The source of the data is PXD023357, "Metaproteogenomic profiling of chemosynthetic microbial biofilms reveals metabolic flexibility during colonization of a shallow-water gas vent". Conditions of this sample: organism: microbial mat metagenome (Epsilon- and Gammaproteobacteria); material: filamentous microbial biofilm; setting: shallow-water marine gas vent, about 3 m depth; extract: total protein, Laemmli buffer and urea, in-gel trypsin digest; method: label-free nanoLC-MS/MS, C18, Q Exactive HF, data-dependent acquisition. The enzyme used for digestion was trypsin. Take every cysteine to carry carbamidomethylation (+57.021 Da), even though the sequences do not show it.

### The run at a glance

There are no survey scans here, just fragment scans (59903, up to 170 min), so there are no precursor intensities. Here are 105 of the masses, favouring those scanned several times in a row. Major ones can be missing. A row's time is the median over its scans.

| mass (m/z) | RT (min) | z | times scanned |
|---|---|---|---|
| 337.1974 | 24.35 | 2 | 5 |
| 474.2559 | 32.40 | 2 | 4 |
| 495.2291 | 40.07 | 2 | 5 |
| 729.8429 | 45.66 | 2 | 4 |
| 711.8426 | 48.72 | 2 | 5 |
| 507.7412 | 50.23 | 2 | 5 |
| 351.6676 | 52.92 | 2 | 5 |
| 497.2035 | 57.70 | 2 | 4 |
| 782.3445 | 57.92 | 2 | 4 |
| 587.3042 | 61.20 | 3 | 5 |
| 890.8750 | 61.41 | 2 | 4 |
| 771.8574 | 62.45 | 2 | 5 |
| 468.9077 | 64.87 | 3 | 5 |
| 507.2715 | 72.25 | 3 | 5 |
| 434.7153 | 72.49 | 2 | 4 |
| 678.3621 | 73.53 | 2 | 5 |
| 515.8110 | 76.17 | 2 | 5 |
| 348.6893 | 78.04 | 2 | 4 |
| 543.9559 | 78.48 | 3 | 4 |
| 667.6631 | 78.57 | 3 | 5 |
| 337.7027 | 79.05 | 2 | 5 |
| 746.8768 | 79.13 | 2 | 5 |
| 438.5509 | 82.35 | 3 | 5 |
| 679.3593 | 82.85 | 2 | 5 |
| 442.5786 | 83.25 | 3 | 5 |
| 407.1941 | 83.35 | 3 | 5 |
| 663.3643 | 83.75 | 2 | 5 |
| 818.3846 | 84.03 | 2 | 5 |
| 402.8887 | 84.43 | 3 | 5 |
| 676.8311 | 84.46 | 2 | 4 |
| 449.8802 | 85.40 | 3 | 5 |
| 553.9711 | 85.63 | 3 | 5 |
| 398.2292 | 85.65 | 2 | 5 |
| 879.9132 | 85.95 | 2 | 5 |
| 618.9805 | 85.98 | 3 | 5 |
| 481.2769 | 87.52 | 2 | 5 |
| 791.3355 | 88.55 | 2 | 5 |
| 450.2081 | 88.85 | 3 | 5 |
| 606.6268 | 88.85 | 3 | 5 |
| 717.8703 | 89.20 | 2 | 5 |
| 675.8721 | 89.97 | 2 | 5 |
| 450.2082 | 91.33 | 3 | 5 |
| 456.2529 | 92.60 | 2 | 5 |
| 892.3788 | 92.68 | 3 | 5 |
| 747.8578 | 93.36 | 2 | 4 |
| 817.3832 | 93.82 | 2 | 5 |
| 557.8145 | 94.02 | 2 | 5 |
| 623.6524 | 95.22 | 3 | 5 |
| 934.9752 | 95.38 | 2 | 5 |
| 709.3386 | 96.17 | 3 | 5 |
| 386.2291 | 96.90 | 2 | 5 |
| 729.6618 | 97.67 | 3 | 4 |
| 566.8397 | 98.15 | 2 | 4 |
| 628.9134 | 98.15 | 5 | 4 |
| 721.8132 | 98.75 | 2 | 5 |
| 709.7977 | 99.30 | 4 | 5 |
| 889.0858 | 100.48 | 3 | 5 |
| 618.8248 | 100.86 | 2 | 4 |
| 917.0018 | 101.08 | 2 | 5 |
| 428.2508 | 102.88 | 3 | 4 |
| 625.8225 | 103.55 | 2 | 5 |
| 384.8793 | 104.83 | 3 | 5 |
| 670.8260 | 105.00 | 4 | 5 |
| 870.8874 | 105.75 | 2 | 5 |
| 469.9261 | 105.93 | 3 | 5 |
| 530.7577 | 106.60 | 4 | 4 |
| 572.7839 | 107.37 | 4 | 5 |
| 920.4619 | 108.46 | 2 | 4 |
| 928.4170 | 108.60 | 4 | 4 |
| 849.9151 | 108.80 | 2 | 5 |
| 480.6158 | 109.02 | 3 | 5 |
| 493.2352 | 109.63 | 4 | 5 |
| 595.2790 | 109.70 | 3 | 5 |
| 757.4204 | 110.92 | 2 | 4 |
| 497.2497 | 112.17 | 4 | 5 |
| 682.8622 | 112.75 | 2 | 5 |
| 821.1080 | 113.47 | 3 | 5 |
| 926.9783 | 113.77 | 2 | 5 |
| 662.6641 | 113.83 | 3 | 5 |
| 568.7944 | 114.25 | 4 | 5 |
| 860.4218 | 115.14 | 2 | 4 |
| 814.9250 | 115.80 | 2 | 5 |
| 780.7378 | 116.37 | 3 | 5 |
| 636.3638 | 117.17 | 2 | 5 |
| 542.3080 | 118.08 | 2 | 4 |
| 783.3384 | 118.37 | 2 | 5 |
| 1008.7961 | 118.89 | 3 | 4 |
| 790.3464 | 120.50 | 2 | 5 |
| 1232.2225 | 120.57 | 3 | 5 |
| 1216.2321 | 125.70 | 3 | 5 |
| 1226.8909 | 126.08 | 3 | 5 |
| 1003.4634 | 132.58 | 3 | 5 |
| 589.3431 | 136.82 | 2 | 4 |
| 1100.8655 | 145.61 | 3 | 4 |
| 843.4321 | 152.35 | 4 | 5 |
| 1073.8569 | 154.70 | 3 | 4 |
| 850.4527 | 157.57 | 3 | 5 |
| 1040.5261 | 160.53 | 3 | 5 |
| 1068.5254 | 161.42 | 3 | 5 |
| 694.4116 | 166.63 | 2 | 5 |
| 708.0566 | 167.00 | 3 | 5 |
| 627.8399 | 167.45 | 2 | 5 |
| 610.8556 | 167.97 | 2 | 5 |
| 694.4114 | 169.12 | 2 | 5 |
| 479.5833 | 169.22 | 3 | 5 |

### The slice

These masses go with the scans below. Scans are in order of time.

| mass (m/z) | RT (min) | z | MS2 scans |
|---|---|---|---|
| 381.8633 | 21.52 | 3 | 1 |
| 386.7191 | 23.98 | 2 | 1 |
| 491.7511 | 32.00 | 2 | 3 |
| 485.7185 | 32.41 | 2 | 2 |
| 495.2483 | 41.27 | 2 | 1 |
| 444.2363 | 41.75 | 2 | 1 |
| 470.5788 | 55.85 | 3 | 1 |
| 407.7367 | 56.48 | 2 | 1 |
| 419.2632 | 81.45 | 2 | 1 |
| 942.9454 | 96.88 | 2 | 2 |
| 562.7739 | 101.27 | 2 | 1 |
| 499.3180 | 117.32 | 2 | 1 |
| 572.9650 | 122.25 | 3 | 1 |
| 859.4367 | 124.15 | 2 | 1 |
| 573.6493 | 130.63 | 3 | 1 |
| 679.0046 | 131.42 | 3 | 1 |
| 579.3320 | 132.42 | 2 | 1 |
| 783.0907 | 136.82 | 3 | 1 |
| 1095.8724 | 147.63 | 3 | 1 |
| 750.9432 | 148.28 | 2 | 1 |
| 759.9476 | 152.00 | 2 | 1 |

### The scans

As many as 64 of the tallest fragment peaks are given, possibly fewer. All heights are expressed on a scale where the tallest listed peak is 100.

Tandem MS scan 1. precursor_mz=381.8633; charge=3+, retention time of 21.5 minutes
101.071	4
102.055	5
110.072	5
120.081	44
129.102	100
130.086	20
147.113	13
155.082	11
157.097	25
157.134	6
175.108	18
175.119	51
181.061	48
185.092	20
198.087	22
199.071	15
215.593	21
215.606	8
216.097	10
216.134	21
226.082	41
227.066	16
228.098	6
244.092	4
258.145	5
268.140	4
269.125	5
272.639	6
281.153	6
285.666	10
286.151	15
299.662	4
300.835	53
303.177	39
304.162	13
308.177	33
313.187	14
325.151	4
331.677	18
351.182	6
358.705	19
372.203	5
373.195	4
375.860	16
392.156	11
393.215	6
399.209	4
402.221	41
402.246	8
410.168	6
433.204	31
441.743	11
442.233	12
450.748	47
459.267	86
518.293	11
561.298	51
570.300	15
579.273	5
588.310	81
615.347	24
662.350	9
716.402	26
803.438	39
Fragment matches: 175.119 (y_1 +R) | 303.177 (y_2 +Q) | 402.246 (y_3 +V) | 459.267 (y_4 +G) | 588.310 (y_5 +E) | 716.402 (y_6 +K) | 358.705 (y_6^2+) | 803.438 (y_7 +S) | 402.221 (y_7^2+) | 450.748 (y_8^2+ +P) | 300.835 (y_8^3+) | 244.092 (b_2 +QD) | 286.151 (y_2-NH3) | 570.300 (y_5-H2O) | 393.215 (y_7-H2O^2+) | 441.743 (y_8-H2O^2+) | 226.082 (b_2-H2O) | 227.066 (b_2-NH3) | 410.168 (b_4-H2O) | 101.071 (a_1) | 216.097 (a_2) | 375.860 (precursor-H2O^3+) | 129.102 (int GV-CO) | 157.097 (int GV) | 185.092 (int PS) | 216.134 (int SK) | 258.145 (int KE) | 313.187 (int PSK) | 442.233 (int PSKE) | 102.055 (E immonium)
Sequences that fit: {"QDPSKEGVQR": 0.99}

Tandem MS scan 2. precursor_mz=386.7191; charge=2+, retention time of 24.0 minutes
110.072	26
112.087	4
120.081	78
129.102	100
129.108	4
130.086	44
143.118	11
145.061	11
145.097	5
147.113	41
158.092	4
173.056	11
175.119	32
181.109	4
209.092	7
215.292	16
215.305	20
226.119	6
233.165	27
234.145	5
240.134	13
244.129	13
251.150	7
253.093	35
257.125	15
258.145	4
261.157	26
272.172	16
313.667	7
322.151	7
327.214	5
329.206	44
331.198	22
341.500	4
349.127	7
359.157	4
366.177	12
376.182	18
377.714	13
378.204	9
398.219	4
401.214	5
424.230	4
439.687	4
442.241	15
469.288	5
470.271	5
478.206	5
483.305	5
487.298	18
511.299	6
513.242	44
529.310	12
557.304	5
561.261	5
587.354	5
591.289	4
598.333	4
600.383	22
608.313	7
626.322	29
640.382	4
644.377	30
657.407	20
Fragment matches: 147.113 (y_1 +K) | 234.145 (y_2 +S) | 331.198 (y_3 +P) | 487.298 (y_4 +R) | 600.383 (y_5 +L) | 657.407 (y_6 +G) | 329.206 (y_6^2+) | 173.056 (b_2 +N[+0.9840]G) | 442.241 (b_4 +LR) | 626.322 (b_6 +PS) | 313.667 (b_6^2+) | 129.102 (y_1-H2O) | 130.086 (y_1-NH3) | 469.288 (y_4-H2O) | 470.271 (y_4-NH3) | 640.382 (y_6-NH3) | 424.230 (b_4-H2O) | 608.313 (b_6-H2O) | 145.061 (a_2) | 258.145 (a_3) | 598.333 (a_6) | 377.714 (precursor-H2O^2+) | 378.204 (precursor-NH3^2+) | 327.214 (int GLR) | 112.087 (R-NH3 immonium)
Sequences that fit: {"N[+0.9840]GLRPSK": 0.99}

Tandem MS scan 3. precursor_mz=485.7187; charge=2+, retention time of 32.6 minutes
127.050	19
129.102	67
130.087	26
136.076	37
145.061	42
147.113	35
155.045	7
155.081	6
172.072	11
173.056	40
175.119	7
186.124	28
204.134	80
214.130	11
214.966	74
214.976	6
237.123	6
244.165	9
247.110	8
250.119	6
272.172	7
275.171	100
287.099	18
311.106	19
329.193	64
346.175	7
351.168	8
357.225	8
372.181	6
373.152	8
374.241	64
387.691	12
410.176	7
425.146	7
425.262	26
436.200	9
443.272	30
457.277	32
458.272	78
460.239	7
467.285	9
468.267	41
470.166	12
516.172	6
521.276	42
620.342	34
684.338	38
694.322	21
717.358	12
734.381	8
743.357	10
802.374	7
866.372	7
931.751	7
Fragment matches: 147.113 (y_1 +K) | 204.134 (y_2 +G) | 275.171 (y_3 +A) | 374.241 (y_4 +V) | 521.276 (y_5 +M[+15.9949]) | 684.338 (y_6 +Y) | 173.056 (b_2 +DG) | 287.099 (b_3 +N) | 129.102 (y_1-H2O) | 130.087 (y_1-NH3) | 186.124 (y_2-H2O) | 457.277 (y_5-CH4SO) | 620.342 (y_6-CH4SO) | 734.381 (y_7-CH4SO) | 155.045 (b_2-H2O) | 145.061 (a_2) | 172.072 (int GN) | 247.110 (int M[+15.9949]V) | 311.106 (int YM[+15.9949]) | 410.176 (int YM[+15.9949]V) | 425.146 (int NYM[+15.9949]) | 136.076 (Y immonium)
Sequences that fit: {"DGNYM[+15.9949]VAGK": 0.99}

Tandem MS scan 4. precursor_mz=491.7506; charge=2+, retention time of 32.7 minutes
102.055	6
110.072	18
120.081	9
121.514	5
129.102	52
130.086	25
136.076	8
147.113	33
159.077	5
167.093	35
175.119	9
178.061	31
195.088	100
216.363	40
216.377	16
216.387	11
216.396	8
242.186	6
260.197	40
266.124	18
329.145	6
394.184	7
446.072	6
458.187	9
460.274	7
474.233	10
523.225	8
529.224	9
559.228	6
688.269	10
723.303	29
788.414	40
Fragment matches: 147.113 (y_1 +K) | 260.197 (y_2 +I) | 460.274 (y_4 +AE) | 788.414 (y_7 +AQE) | 195.088 (b_2 +GH) | 266.124 (b_3 +A) | 394.184 (b_4 +Q) | 523.225 (b_5 +E) | 723.303 (b_7 +AE) | 129.102 (y_1-H2O) | 130.086 (y_1-NH3) | 242.186 (y_2-H2O) | 167.093 (a_2) | 329.145 (int AQE) | 458.187 (int QEAE) | 102.055 (E immonium) | 110.072 (H immonium)
Sequences that fit: {"GHAQEAEIK": 0.99}

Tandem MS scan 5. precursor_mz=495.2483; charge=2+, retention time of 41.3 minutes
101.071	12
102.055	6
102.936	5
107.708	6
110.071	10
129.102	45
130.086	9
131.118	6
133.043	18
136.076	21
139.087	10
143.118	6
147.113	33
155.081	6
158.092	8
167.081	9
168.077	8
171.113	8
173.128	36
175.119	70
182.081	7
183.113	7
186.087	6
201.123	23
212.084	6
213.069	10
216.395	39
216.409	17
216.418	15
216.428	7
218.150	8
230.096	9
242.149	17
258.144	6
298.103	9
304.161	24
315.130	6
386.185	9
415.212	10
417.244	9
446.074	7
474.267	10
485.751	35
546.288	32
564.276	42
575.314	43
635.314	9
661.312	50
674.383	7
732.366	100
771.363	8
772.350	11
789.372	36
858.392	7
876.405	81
Fragment matches: 175.119 (y_1 +R) | 304.161 (y_2 +E) | 417.244 (y_3 +I) | 546.288 (y_4 +E) | 661.312 (y_5 +D) | 789.372 (y_6 +Q) | 876.405 (y_7 +S) | 201.123 (b_2 +LS) | 158.092 (y_1-NH3) | 771.363 (y_6-H2O) | 772.350 (y_6-NH3) | 386.185 (y_6-H2O^2+) | 858.392 (y_7-H2O) | 183.113 (b_2-H2O) | 173.128 (a_2) | 101.071 (Q immonium) | 102.055 (E immonium)
Sequences that fit: {"LSQDEIER": 0.99}

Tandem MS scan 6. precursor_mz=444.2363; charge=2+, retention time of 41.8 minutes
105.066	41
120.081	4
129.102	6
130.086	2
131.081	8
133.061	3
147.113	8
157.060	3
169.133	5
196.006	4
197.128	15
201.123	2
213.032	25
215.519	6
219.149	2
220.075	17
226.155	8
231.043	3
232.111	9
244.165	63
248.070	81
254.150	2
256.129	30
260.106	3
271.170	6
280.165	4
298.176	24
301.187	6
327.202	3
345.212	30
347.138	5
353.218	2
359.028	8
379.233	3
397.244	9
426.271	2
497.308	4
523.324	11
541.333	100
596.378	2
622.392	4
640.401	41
Fragment matches: 147.113 (y_1 +K) | 244.165 (y_2 +P) | 541.333 (y_5 +LPS) | 271.170 (y_5^2+) | 640.401 (y_6 +V) | 248.070 (b_2 +CS) | 347.138 (b_3 +V) | 129.102 (y_1-H2O) | 130.086 (y_1-NH3) | 226.155 (y_2-H2O) | 523.324 (y_5-H2O) | 622.392 (y_6-H2O) | 220.075 (a_2) | 280.165 (int LPS-H2O) | 298.176 (int LPS) | 397.244 (int SVLP)
Sequences that fit: {"CSVLPSPK": 0.90}

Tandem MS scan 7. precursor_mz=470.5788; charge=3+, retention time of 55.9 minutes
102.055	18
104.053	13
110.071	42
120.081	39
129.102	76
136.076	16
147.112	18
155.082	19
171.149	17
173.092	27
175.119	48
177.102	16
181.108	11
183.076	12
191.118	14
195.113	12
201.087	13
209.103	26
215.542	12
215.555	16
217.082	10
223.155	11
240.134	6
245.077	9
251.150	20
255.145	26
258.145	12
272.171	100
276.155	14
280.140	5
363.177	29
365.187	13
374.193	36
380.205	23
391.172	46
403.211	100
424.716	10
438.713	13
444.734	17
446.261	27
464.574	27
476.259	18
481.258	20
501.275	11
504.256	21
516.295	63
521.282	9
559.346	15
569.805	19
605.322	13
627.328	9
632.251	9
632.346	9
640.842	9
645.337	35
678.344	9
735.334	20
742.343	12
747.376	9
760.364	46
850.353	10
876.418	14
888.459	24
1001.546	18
Fragment matches: 175.119 (y_1 +R) | 272.171 (y_2 +P) | 403.211 (y_3 +M) | 516.295 (y_4 +L) | 645.337 (y_5 +E) | 760.364 (y_6 +D) | 888.459 (y_7 +K) | 444.734 (y_7^2+) | 1001.546 (y_8 +L) | 501.275 (y_8^2+) | 569.805 (y_9^2+ +H) | 380.205 (y_9^3+) | 605.322 (y_10^2+ +A) | 640.842 (y_11^2+ +A) | 201.087 (b_2 +EA) | 504.256 (b_9^2+) | 255.145 (y_2-NH3) | 627.328 (y_5-H2O) | 183.076 (b_2-H2O) | 391.172 (b_4-H2O) | 632.346 (b_6-H2O) | 747.376 (b_7-H2O) | 374.193 (b_7-H2O^2+) | 876.418 (b_8-H2O) | 438.713 (b_8-H2O^2+) | 102.055 (a_1) | 173.092 (a_2) | 464.574 (precursor-H2O^3+) | 181.108 (int AH-CO) | 209.103 (int AH) | 217.082 (int DE-CO) | 223.155 (int HL-CO) | 245.077 (int DE) | 251.150 (int HL) | 280.140 (int AAH) | 104.053 (M immonium) | 110.071 (H immonium)
Sequences that fit: {"EAAHLKDELMPR": 0.99}

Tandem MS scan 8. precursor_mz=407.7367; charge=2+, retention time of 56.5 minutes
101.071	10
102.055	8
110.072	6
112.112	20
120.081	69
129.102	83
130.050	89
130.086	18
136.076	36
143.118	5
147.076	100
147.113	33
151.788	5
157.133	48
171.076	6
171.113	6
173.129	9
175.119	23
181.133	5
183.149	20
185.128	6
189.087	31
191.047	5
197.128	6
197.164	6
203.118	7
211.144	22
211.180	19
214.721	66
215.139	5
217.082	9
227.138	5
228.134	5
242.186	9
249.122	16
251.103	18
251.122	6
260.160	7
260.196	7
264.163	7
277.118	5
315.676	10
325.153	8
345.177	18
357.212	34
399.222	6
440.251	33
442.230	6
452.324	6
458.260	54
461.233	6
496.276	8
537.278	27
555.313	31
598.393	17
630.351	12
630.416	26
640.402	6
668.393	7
Fragment matches: 147.076 (y_1 +Q) | 260.160 (y_2 +L) | 357.212 (y_3 +P) | 598.393 (y_5 +KL) | 217.082 (b_2 +SE) | 345.177 (b_3 +K) | 458.260 (b_4 +L) | 555.313 (b_5 +P) | 668.393 (b_6 +L) | 130.050 (y_1-NH3) | 440.251 (b_4-H2O) | 189.087 (a_2) | 640.402 (a_6) | 399.222 (precursor-NH3^2+) | 452.324 (int KLPL) | 101.071 (Q immonium) | 102.055 (E immonium)
Sequences that fit: {"SEKLPLQ": 0.45, "SEKLPIQ": 0.45}
The sequence fits with Ile and with Leu.

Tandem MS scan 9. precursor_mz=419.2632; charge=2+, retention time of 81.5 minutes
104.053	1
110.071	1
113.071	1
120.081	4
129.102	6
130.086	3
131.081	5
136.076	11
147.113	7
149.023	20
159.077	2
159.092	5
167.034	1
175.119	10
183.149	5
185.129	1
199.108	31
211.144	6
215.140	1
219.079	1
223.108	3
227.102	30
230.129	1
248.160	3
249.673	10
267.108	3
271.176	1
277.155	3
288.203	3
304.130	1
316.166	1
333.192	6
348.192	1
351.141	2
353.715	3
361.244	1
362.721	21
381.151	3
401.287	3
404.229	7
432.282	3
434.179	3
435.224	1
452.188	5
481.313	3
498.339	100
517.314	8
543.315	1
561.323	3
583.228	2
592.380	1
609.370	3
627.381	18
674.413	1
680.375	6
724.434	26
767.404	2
Fragment matches: 175.119 (y_1 +R) | 288.203 (y_2 +I) | 401.287 (y_3 +L) | 498.339 (y_4 +P) | 249.673 (y_4^2+) | 627.381 (y_5 +E) | 724.434 (y_6 +P) | 362.721 (y_6^2+) | 211.144 (b_2 +IP) | 271.176 (y_2-NH3) | 481.313 (y_4-NH3) | 609.370 (y_5-H2O) | 353.715 (y_6-H2O^2+) | 183.149 (a_2) | 199.108 (int PE-CO) | 227.102 (int PE)
Sequences that fit: {"IPEPLIR": 0.99}

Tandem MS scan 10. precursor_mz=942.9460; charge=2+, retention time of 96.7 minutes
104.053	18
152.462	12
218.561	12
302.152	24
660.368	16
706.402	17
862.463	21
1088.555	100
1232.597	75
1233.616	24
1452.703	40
Fragment matches: 660.368 (y_7) | 862.463 (y_9 +TT) | 1088.555 (y_11 +PE) | 1232.597 (y_13 +GS) | 1452.703 (y_15 +GY) | 302.152 (b_3 +IGM) | 104.053 (M immonium)
Sequences that fit: {"IGMMGYGSPETTTGGNALK": 0.90}

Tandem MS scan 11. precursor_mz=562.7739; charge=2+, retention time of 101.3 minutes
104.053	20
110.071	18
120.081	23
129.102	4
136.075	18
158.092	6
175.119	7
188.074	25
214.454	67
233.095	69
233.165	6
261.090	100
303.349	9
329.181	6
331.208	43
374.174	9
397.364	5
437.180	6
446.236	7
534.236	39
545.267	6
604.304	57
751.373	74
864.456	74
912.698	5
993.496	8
Fragment matches: 175.119 (y_1 +R) | 331.208 (y_3 +GV) | 446.236 (y_4 +D) | 604.304 (y_6 +GT) | 751.373 (y_7 +F) | 864.456 (y_8 +L) | 993.496 (y_9 +E) | 261.090 (b_2 +ME) | 374.174 (b_3 +L) | 158.092 (y_1-NH3) | 233.095 (a_2) | 104.053 (M immonium) | 120.081 (F immonium)
Sequences that fit: {"MELFGTDGVR": 0.99}

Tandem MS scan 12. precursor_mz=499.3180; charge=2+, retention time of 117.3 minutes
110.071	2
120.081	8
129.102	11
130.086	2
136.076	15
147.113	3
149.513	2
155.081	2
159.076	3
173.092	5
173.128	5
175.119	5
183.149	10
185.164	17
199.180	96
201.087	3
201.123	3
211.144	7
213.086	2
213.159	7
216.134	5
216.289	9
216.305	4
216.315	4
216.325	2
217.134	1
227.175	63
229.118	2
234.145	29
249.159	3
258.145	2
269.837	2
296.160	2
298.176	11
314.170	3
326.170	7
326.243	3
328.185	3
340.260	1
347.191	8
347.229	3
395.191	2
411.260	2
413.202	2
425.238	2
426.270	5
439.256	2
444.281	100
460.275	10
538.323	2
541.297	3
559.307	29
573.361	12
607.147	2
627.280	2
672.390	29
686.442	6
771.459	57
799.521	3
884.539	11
Fragment matches: 147.113 (y_1 +K) | 234.145 (y_2 +S) | 347.229 (y_3 +I) | 444.281 (y_4 +P) | 559.307 (y_5 +D) | 672.390 (y_6 +I) | 771.459 (y_7 +V) | 884.539 (y_8 +L) | 227.175 (b_2 +LL) | 326.243 (b_3 +V) | 129.102 (y_1-H2O) | 130.086 (y_1-NH3) | 216.134 (y_2-H2O) | 426.270 (y_4-H2O) | 541.297 (y_5-H2O) | 328.185 (y_6-NH3^2+) | 199.180 (a_2) | 173.128 (int IS-CO) | 183.149 (int PI-CO) | 185.164 (int LV-CO) | 201.123 (int IS) | 211.144 (int PI) | 213.086 (int DP) | 213.159 (int LV) | 229.118 (int ID) | 298.176 (int PIS) | 326.170 (int IDP) | 413.202 (int DPIS) | 425.238 (int VIDP) | 439.256 (int IDPI)
Sequences that fit: {"LLVIDPISK": 0.99}

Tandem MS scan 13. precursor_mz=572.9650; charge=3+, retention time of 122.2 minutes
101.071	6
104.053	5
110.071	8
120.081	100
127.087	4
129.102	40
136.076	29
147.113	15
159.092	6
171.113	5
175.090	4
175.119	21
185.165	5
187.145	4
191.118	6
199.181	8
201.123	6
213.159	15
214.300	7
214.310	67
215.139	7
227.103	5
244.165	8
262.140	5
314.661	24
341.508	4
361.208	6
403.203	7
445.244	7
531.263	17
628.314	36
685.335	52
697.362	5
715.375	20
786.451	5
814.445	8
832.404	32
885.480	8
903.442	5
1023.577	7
Fragment matches: 175.119 (y_1 +R) | 403.203 (y_3 +NN) | 531.263 (y_4 +Q) | 628.314 (y_5 +P) | 314.661 (y_5^2+) | 685.335 (y_6 +G) | 832.404 (y_7 +F) | 903.442 (y_8 +A) | 445.244 (b_4) | 715.375 (b_8) | 814.445 (b_9 +V) | 885.480 (b_10 +A) | 697.362 (b_8-H2O) | 786.451 (a_9) | 171.113 (int VA) | 101.071 (Q immonium) | 120.081 (F immonium)
Sequences that fit: {"SPIFVGGGVAFGPQNNR": 0.99}

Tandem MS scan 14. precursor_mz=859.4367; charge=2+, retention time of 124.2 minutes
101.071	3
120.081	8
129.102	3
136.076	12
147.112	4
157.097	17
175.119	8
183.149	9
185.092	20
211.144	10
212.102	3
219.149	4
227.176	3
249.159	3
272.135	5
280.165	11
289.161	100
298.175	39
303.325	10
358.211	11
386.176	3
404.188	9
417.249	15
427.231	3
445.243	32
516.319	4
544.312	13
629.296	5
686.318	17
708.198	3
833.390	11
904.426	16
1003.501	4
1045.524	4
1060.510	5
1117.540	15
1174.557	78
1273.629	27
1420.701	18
Relative to scan 13, the neutral mass is about 0.99 Da heavier. Shared peaks include scan 13's b_4 and y_1. Shifted by that mass: that scan's y_3 to 404.188, y_5 to 629.296, y_6 to 686.318, y_7 to 833.390, y_8 to 904.426.
Fragment matches: 175.119 (y_1 +R) | 289.161 (y_2 +N) | 404.188 (y_3 +N[+0.9840]) | 629.296 (y_5 +PQ) | 686.318 (y_6 +G) | 833.390 (y_7 +F) | 904.426 (y_8 +A) | 1003.501 (y_9 +V) | 1060.510 (y_10 +G) | 1117.540 (y_11 +G) | 1174.557 (y_12 +G) | 1273.629 (y_13 +V) | 1420.701 (y_14 +F) | 185.092 (b_2 +SP) | 298.175 (b_3 +I) | 445.243 (b_4 +F) | 544.312 (b_5 +V) | 272.135 (y_2-NH3) | 386.176 (y_3-H2O) | 280.165 (b_3-H2O) | 427.231 (b_4-H2O) | 157.097 (a_2) | 417.249 (a_4) | 516.319 (a_5) | 183.149 (int PI-CO) | 211.144 (int PI) | 358.211 (int PIF) | 101.071 (Q immonium) | 120.081 (F immonium)
Sequences that fit: {"SPIFVGGGVAFGPQN[+0.9840]NR": 0.98}

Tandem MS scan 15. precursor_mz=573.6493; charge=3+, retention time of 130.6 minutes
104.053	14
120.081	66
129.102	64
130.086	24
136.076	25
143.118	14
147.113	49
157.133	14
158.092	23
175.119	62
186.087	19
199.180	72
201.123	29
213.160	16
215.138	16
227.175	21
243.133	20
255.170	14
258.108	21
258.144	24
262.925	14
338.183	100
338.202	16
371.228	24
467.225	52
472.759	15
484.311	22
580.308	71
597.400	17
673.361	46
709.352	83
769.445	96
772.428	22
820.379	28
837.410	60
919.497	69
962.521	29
Fragment matches: 175.119 (y_1 +R) | 338.183 (y_2 +Y) | 467.225 (y_3 +E) | 580.308 (y_4 +L) | 709.352 (y_5 +E) | 837.410 (y_6 +Q) | 258.144 (b_2 +KE) | 371.228 (b_3 +I) | 484.311 (b_4 +L) | 597.400 (b_5 +L) | 769.445 (b_7 +DG) | 158.092 (y_1-NH3) | 820.379 (y_6-NH3) | 199.180 (int IL-CO) | 215.138 (int EI-CO) | 227.175 (int IL) | 243.133 (int EI) | 258.108 (int QE) | 136.076 (Y immonium)
Sequences that fit: {"KEILLDGLQELEYR": 0.99}

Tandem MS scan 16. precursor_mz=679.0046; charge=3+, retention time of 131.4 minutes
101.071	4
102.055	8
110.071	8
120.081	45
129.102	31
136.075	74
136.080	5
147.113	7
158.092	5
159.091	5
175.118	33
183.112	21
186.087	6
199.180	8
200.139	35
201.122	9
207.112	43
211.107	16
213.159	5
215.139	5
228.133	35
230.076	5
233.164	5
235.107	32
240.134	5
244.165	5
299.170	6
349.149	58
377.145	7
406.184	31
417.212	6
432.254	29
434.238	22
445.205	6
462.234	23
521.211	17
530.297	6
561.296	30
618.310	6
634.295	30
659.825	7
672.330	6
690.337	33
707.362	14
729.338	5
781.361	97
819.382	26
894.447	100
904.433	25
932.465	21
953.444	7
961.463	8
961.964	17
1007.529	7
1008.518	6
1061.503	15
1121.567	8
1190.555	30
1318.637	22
Fragment matches: none
Sequences that fit: not identified

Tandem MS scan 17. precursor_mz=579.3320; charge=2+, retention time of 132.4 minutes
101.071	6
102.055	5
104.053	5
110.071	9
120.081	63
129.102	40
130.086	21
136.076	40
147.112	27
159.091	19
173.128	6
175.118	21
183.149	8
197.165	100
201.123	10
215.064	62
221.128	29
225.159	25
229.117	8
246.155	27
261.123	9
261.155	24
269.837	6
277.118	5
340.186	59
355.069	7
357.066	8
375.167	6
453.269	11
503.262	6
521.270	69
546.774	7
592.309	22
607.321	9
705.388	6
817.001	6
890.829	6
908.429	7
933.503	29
Fragment matches: 147.112 (y_1 +K) | 261.155 (y_2 +N) | 521.270 (y_4 +PY) | 592.309 (y_5 +A) | 705.388 (y_6 +L) | 933.503 (y_8 +DL) | 225.159 (b_2 +[+26.0157]-VV) | 340.186 (b_3 +D) | 453.269 (b_4 +L) | 129.102 (y_1-H2O) | 130.086 (y_1-NH3) | 503.262 (y_4-H2O) | 197.165 (a_2) | 201.123 (int DL-CO) | 229.117 (int DL) | 261.123 (int PY) | 375.167 (int PYN) | 136.076 (Y immonium)
Sequences that fit: {"[+26.0157]-VVDLLAPYNK": 0.90}

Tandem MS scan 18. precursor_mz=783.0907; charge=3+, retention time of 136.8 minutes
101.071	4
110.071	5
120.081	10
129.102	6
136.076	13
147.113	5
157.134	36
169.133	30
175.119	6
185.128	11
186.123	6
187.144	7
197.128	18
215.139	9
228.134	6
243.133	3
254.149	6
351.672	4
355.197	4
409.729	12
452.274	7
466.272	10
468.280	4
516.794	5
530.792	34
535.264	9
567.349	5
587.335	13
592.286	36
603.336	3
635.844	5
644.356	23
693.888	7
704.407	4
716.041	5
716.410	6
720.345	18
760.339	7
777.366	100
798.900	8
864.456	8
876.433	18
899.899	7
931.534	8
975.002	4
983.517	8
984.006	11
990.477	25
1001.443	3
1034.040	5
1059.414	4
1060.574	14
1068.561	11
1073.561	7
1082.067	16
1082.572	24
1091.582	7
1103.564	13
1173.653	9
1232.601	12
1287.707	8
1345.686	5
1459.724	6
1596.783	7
Fragment matches: 175.119 (y_1 +R) | 535.264 (y_5) | 592.286 (y_6 +G) | 720.345 (y_7 +Q) | 777.366 (y_8 +G) | 876.433 (y_9 +V) | 990.477 (y_10 +N) | 1103.564 (y_11 +L) | 1232.601 (y_12 +E) | 1345.686 (y_13 +I) | 1459.724 (y_14 +N) | 1596.783 (y_15 +H) | 798.900 (y_15^2+) | 984.006 (y_19^2+) | 1082.067 (y_21^2+ +PV) | 185.128 (b_2 +AI) | 351.672 (y_7-H2O^2+) | 760.339 (y_8-NH3) | 975.002 (y_19-H2O^2+) | 1073.561 (y_21-NH3^2+) | 157.134 (a_2) | 169.133 (int PV-CO) | 187.144 (int TL-CO) | 197.128 (int PV) | 215.139 (int TL) | 228.134 (int NI) | 243.133 (int IE) | 254.149 (int PVG) | 355.197 (int PVGT) | 468.280 (int PVGTL) | 567.349 (int PVGTLV) | 101.071 (Q immonium) | 110.071 (H immonium) | 1082.572 (y_21^2+ isotope)
Sequences that fit: {"AIPVGTLVHNIELNVGQGGTMAR": 0.99}

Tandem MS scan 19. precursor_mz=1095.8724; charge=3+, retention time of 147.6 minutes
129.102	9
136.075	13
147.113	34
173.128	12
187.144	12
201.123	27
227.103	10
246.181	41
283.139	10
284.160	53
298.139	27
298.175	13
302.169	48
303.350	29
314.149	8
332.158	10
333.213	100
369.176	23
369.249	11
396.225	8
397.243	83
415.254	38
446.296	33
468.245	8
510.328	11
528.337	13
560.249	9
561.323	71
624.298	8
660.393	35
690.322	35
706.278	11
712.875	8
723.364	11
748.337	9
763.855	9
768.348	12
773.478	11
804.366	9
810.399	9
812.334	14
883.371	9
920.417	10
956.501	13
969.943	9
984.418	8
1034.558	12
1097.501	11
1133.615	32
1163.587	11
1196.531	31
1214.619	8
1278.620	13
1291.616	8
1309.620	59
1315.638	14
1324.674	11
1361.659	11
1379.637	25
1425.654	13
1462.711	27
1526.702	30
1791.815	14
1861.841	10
Fragment matches: none
Sequences that fit: unassigned

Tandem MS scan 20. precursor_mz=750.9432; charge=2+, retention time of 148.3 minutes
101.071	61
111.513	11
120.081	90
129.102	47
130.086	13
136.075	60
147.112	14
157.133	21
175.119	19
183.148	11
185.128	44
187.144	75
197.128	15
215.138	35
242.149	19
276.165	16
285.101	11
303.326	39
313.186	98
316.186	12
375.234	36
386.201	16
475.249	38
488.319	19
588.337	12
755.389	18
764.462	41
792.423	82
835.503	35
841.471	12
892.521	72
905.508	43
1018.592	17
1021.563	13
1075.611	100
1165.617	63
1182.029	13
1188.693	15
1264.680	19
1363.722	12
Fragment matches: 147.112 (y_1 +K) | 475.249 (y_4 +AEQ) | 588.337 (y_5 +L) | 792.423 (y_7 +GF) | 905.508 (y_8 +L) | 1018.592 (y_9 +I) | 1075.611 (y_10 +G) | 1188.693 (y_11 +I) | 185.128 (b_2 +LA) | 313.186 (b_3 +Q) | 129.102 (y_1-H2O) | 130.086 (y_1-NH3) | 386.201 (y_3-H2O) | 157.133 (a_2) | 242.149 (int QI) | 101.071 (Q immonium) | 120.081 (F immonium)
Sequences that fit: {"LAQIGILGFLAEQK": 0.99}

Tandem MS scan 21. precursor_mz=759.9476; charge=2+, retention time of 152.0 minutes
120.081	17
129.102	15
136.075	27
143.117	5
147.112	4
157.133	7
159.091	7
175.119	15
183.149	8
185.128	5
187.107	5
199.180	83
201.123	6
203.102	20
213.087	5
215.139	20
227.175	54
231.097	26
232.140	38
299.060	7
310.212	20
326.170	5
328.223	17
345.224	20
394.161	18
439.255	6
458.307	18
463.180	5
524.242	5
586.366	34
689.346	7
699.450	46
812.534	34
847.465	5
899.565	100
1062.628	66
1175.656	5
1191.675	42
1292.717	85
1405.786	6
Fragment matches: 175.119 (y_1 +R) | 232.140 (y_2 +G) | 345.224 (y_3 +L) | 458.307 (y_4 +L) | 586.366 (y_5 +Q) | 699.450 (y_6 +L) | 812.534 (y_7 +L) | 899.565 (y_8 +S) | 1062.628 (y_9 +Y) | 1191.675 (y_10 +E) | 1292.717 (y_11 +T) | 227.175 (b_2 +IL) | 328.223 (b_3 +T) | 310.212 (b_3-H2O) | 439.255 (b_4-H2O) | 689.346 (b_6-H2O) | 199.180 (a_2) | 201.123 (int SL) | 203.102 (int TE-CO) | 213.087 (int TE-H2O) | 215.139 (int LT) | 231.097 (int TE) | 394.161 (int TEY) | 136.075 (Y immonium)
Sequences that fit: {"ILTEYSLLQLLGR": 0.99}

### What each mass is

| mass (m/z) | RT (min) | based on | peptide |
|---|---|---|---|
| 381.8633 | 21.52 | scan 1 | QDPSKEGVQR |
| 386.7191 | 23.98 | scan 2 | N[+0.9840]GLRPSK |
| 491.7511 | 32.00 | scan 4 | GHAQEAEIK |
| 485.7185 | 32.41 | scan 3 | DGNYM[+15.9949]VAGK |
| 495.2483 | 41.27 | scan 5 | LSQDEIER |
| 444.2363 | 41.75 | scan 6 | CSVLPSPK |
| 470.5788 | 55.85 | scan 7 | EAAHLKDELMPR |
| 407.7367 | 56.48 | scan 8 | SEKLPLQ (I or L uncertain) |
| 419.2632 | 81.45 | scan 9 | IPEPLIR |
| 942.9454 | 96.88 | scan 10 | IGMMGYGSPETTTGGNALK |
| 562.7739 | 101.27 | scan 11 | MELFGTDGVR |
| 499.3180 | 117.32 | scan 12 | LLVIDPISK |
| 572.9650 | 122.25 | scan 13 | SPIFVGGGVAFGPQNNR |
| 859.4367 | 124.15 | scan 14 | SPIFVGGGVAFGPQN[+0.9840]NR |
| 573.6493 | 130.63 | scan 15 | KEILLDGLQELEYR |
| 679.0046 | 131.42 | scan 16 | unassigned |
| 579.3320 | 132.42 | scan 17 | [+26.0157]-VVDLLAPYNK |
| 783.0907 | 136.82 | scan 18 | AIPVGTLVHNIELNVGQGGTMAR |
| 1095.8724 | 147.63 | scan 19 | unassigned |
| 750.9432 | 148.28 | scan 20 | LAQIGILGFLAEQK |
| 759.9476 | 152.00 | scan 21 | ILTEYSLLQLLGR |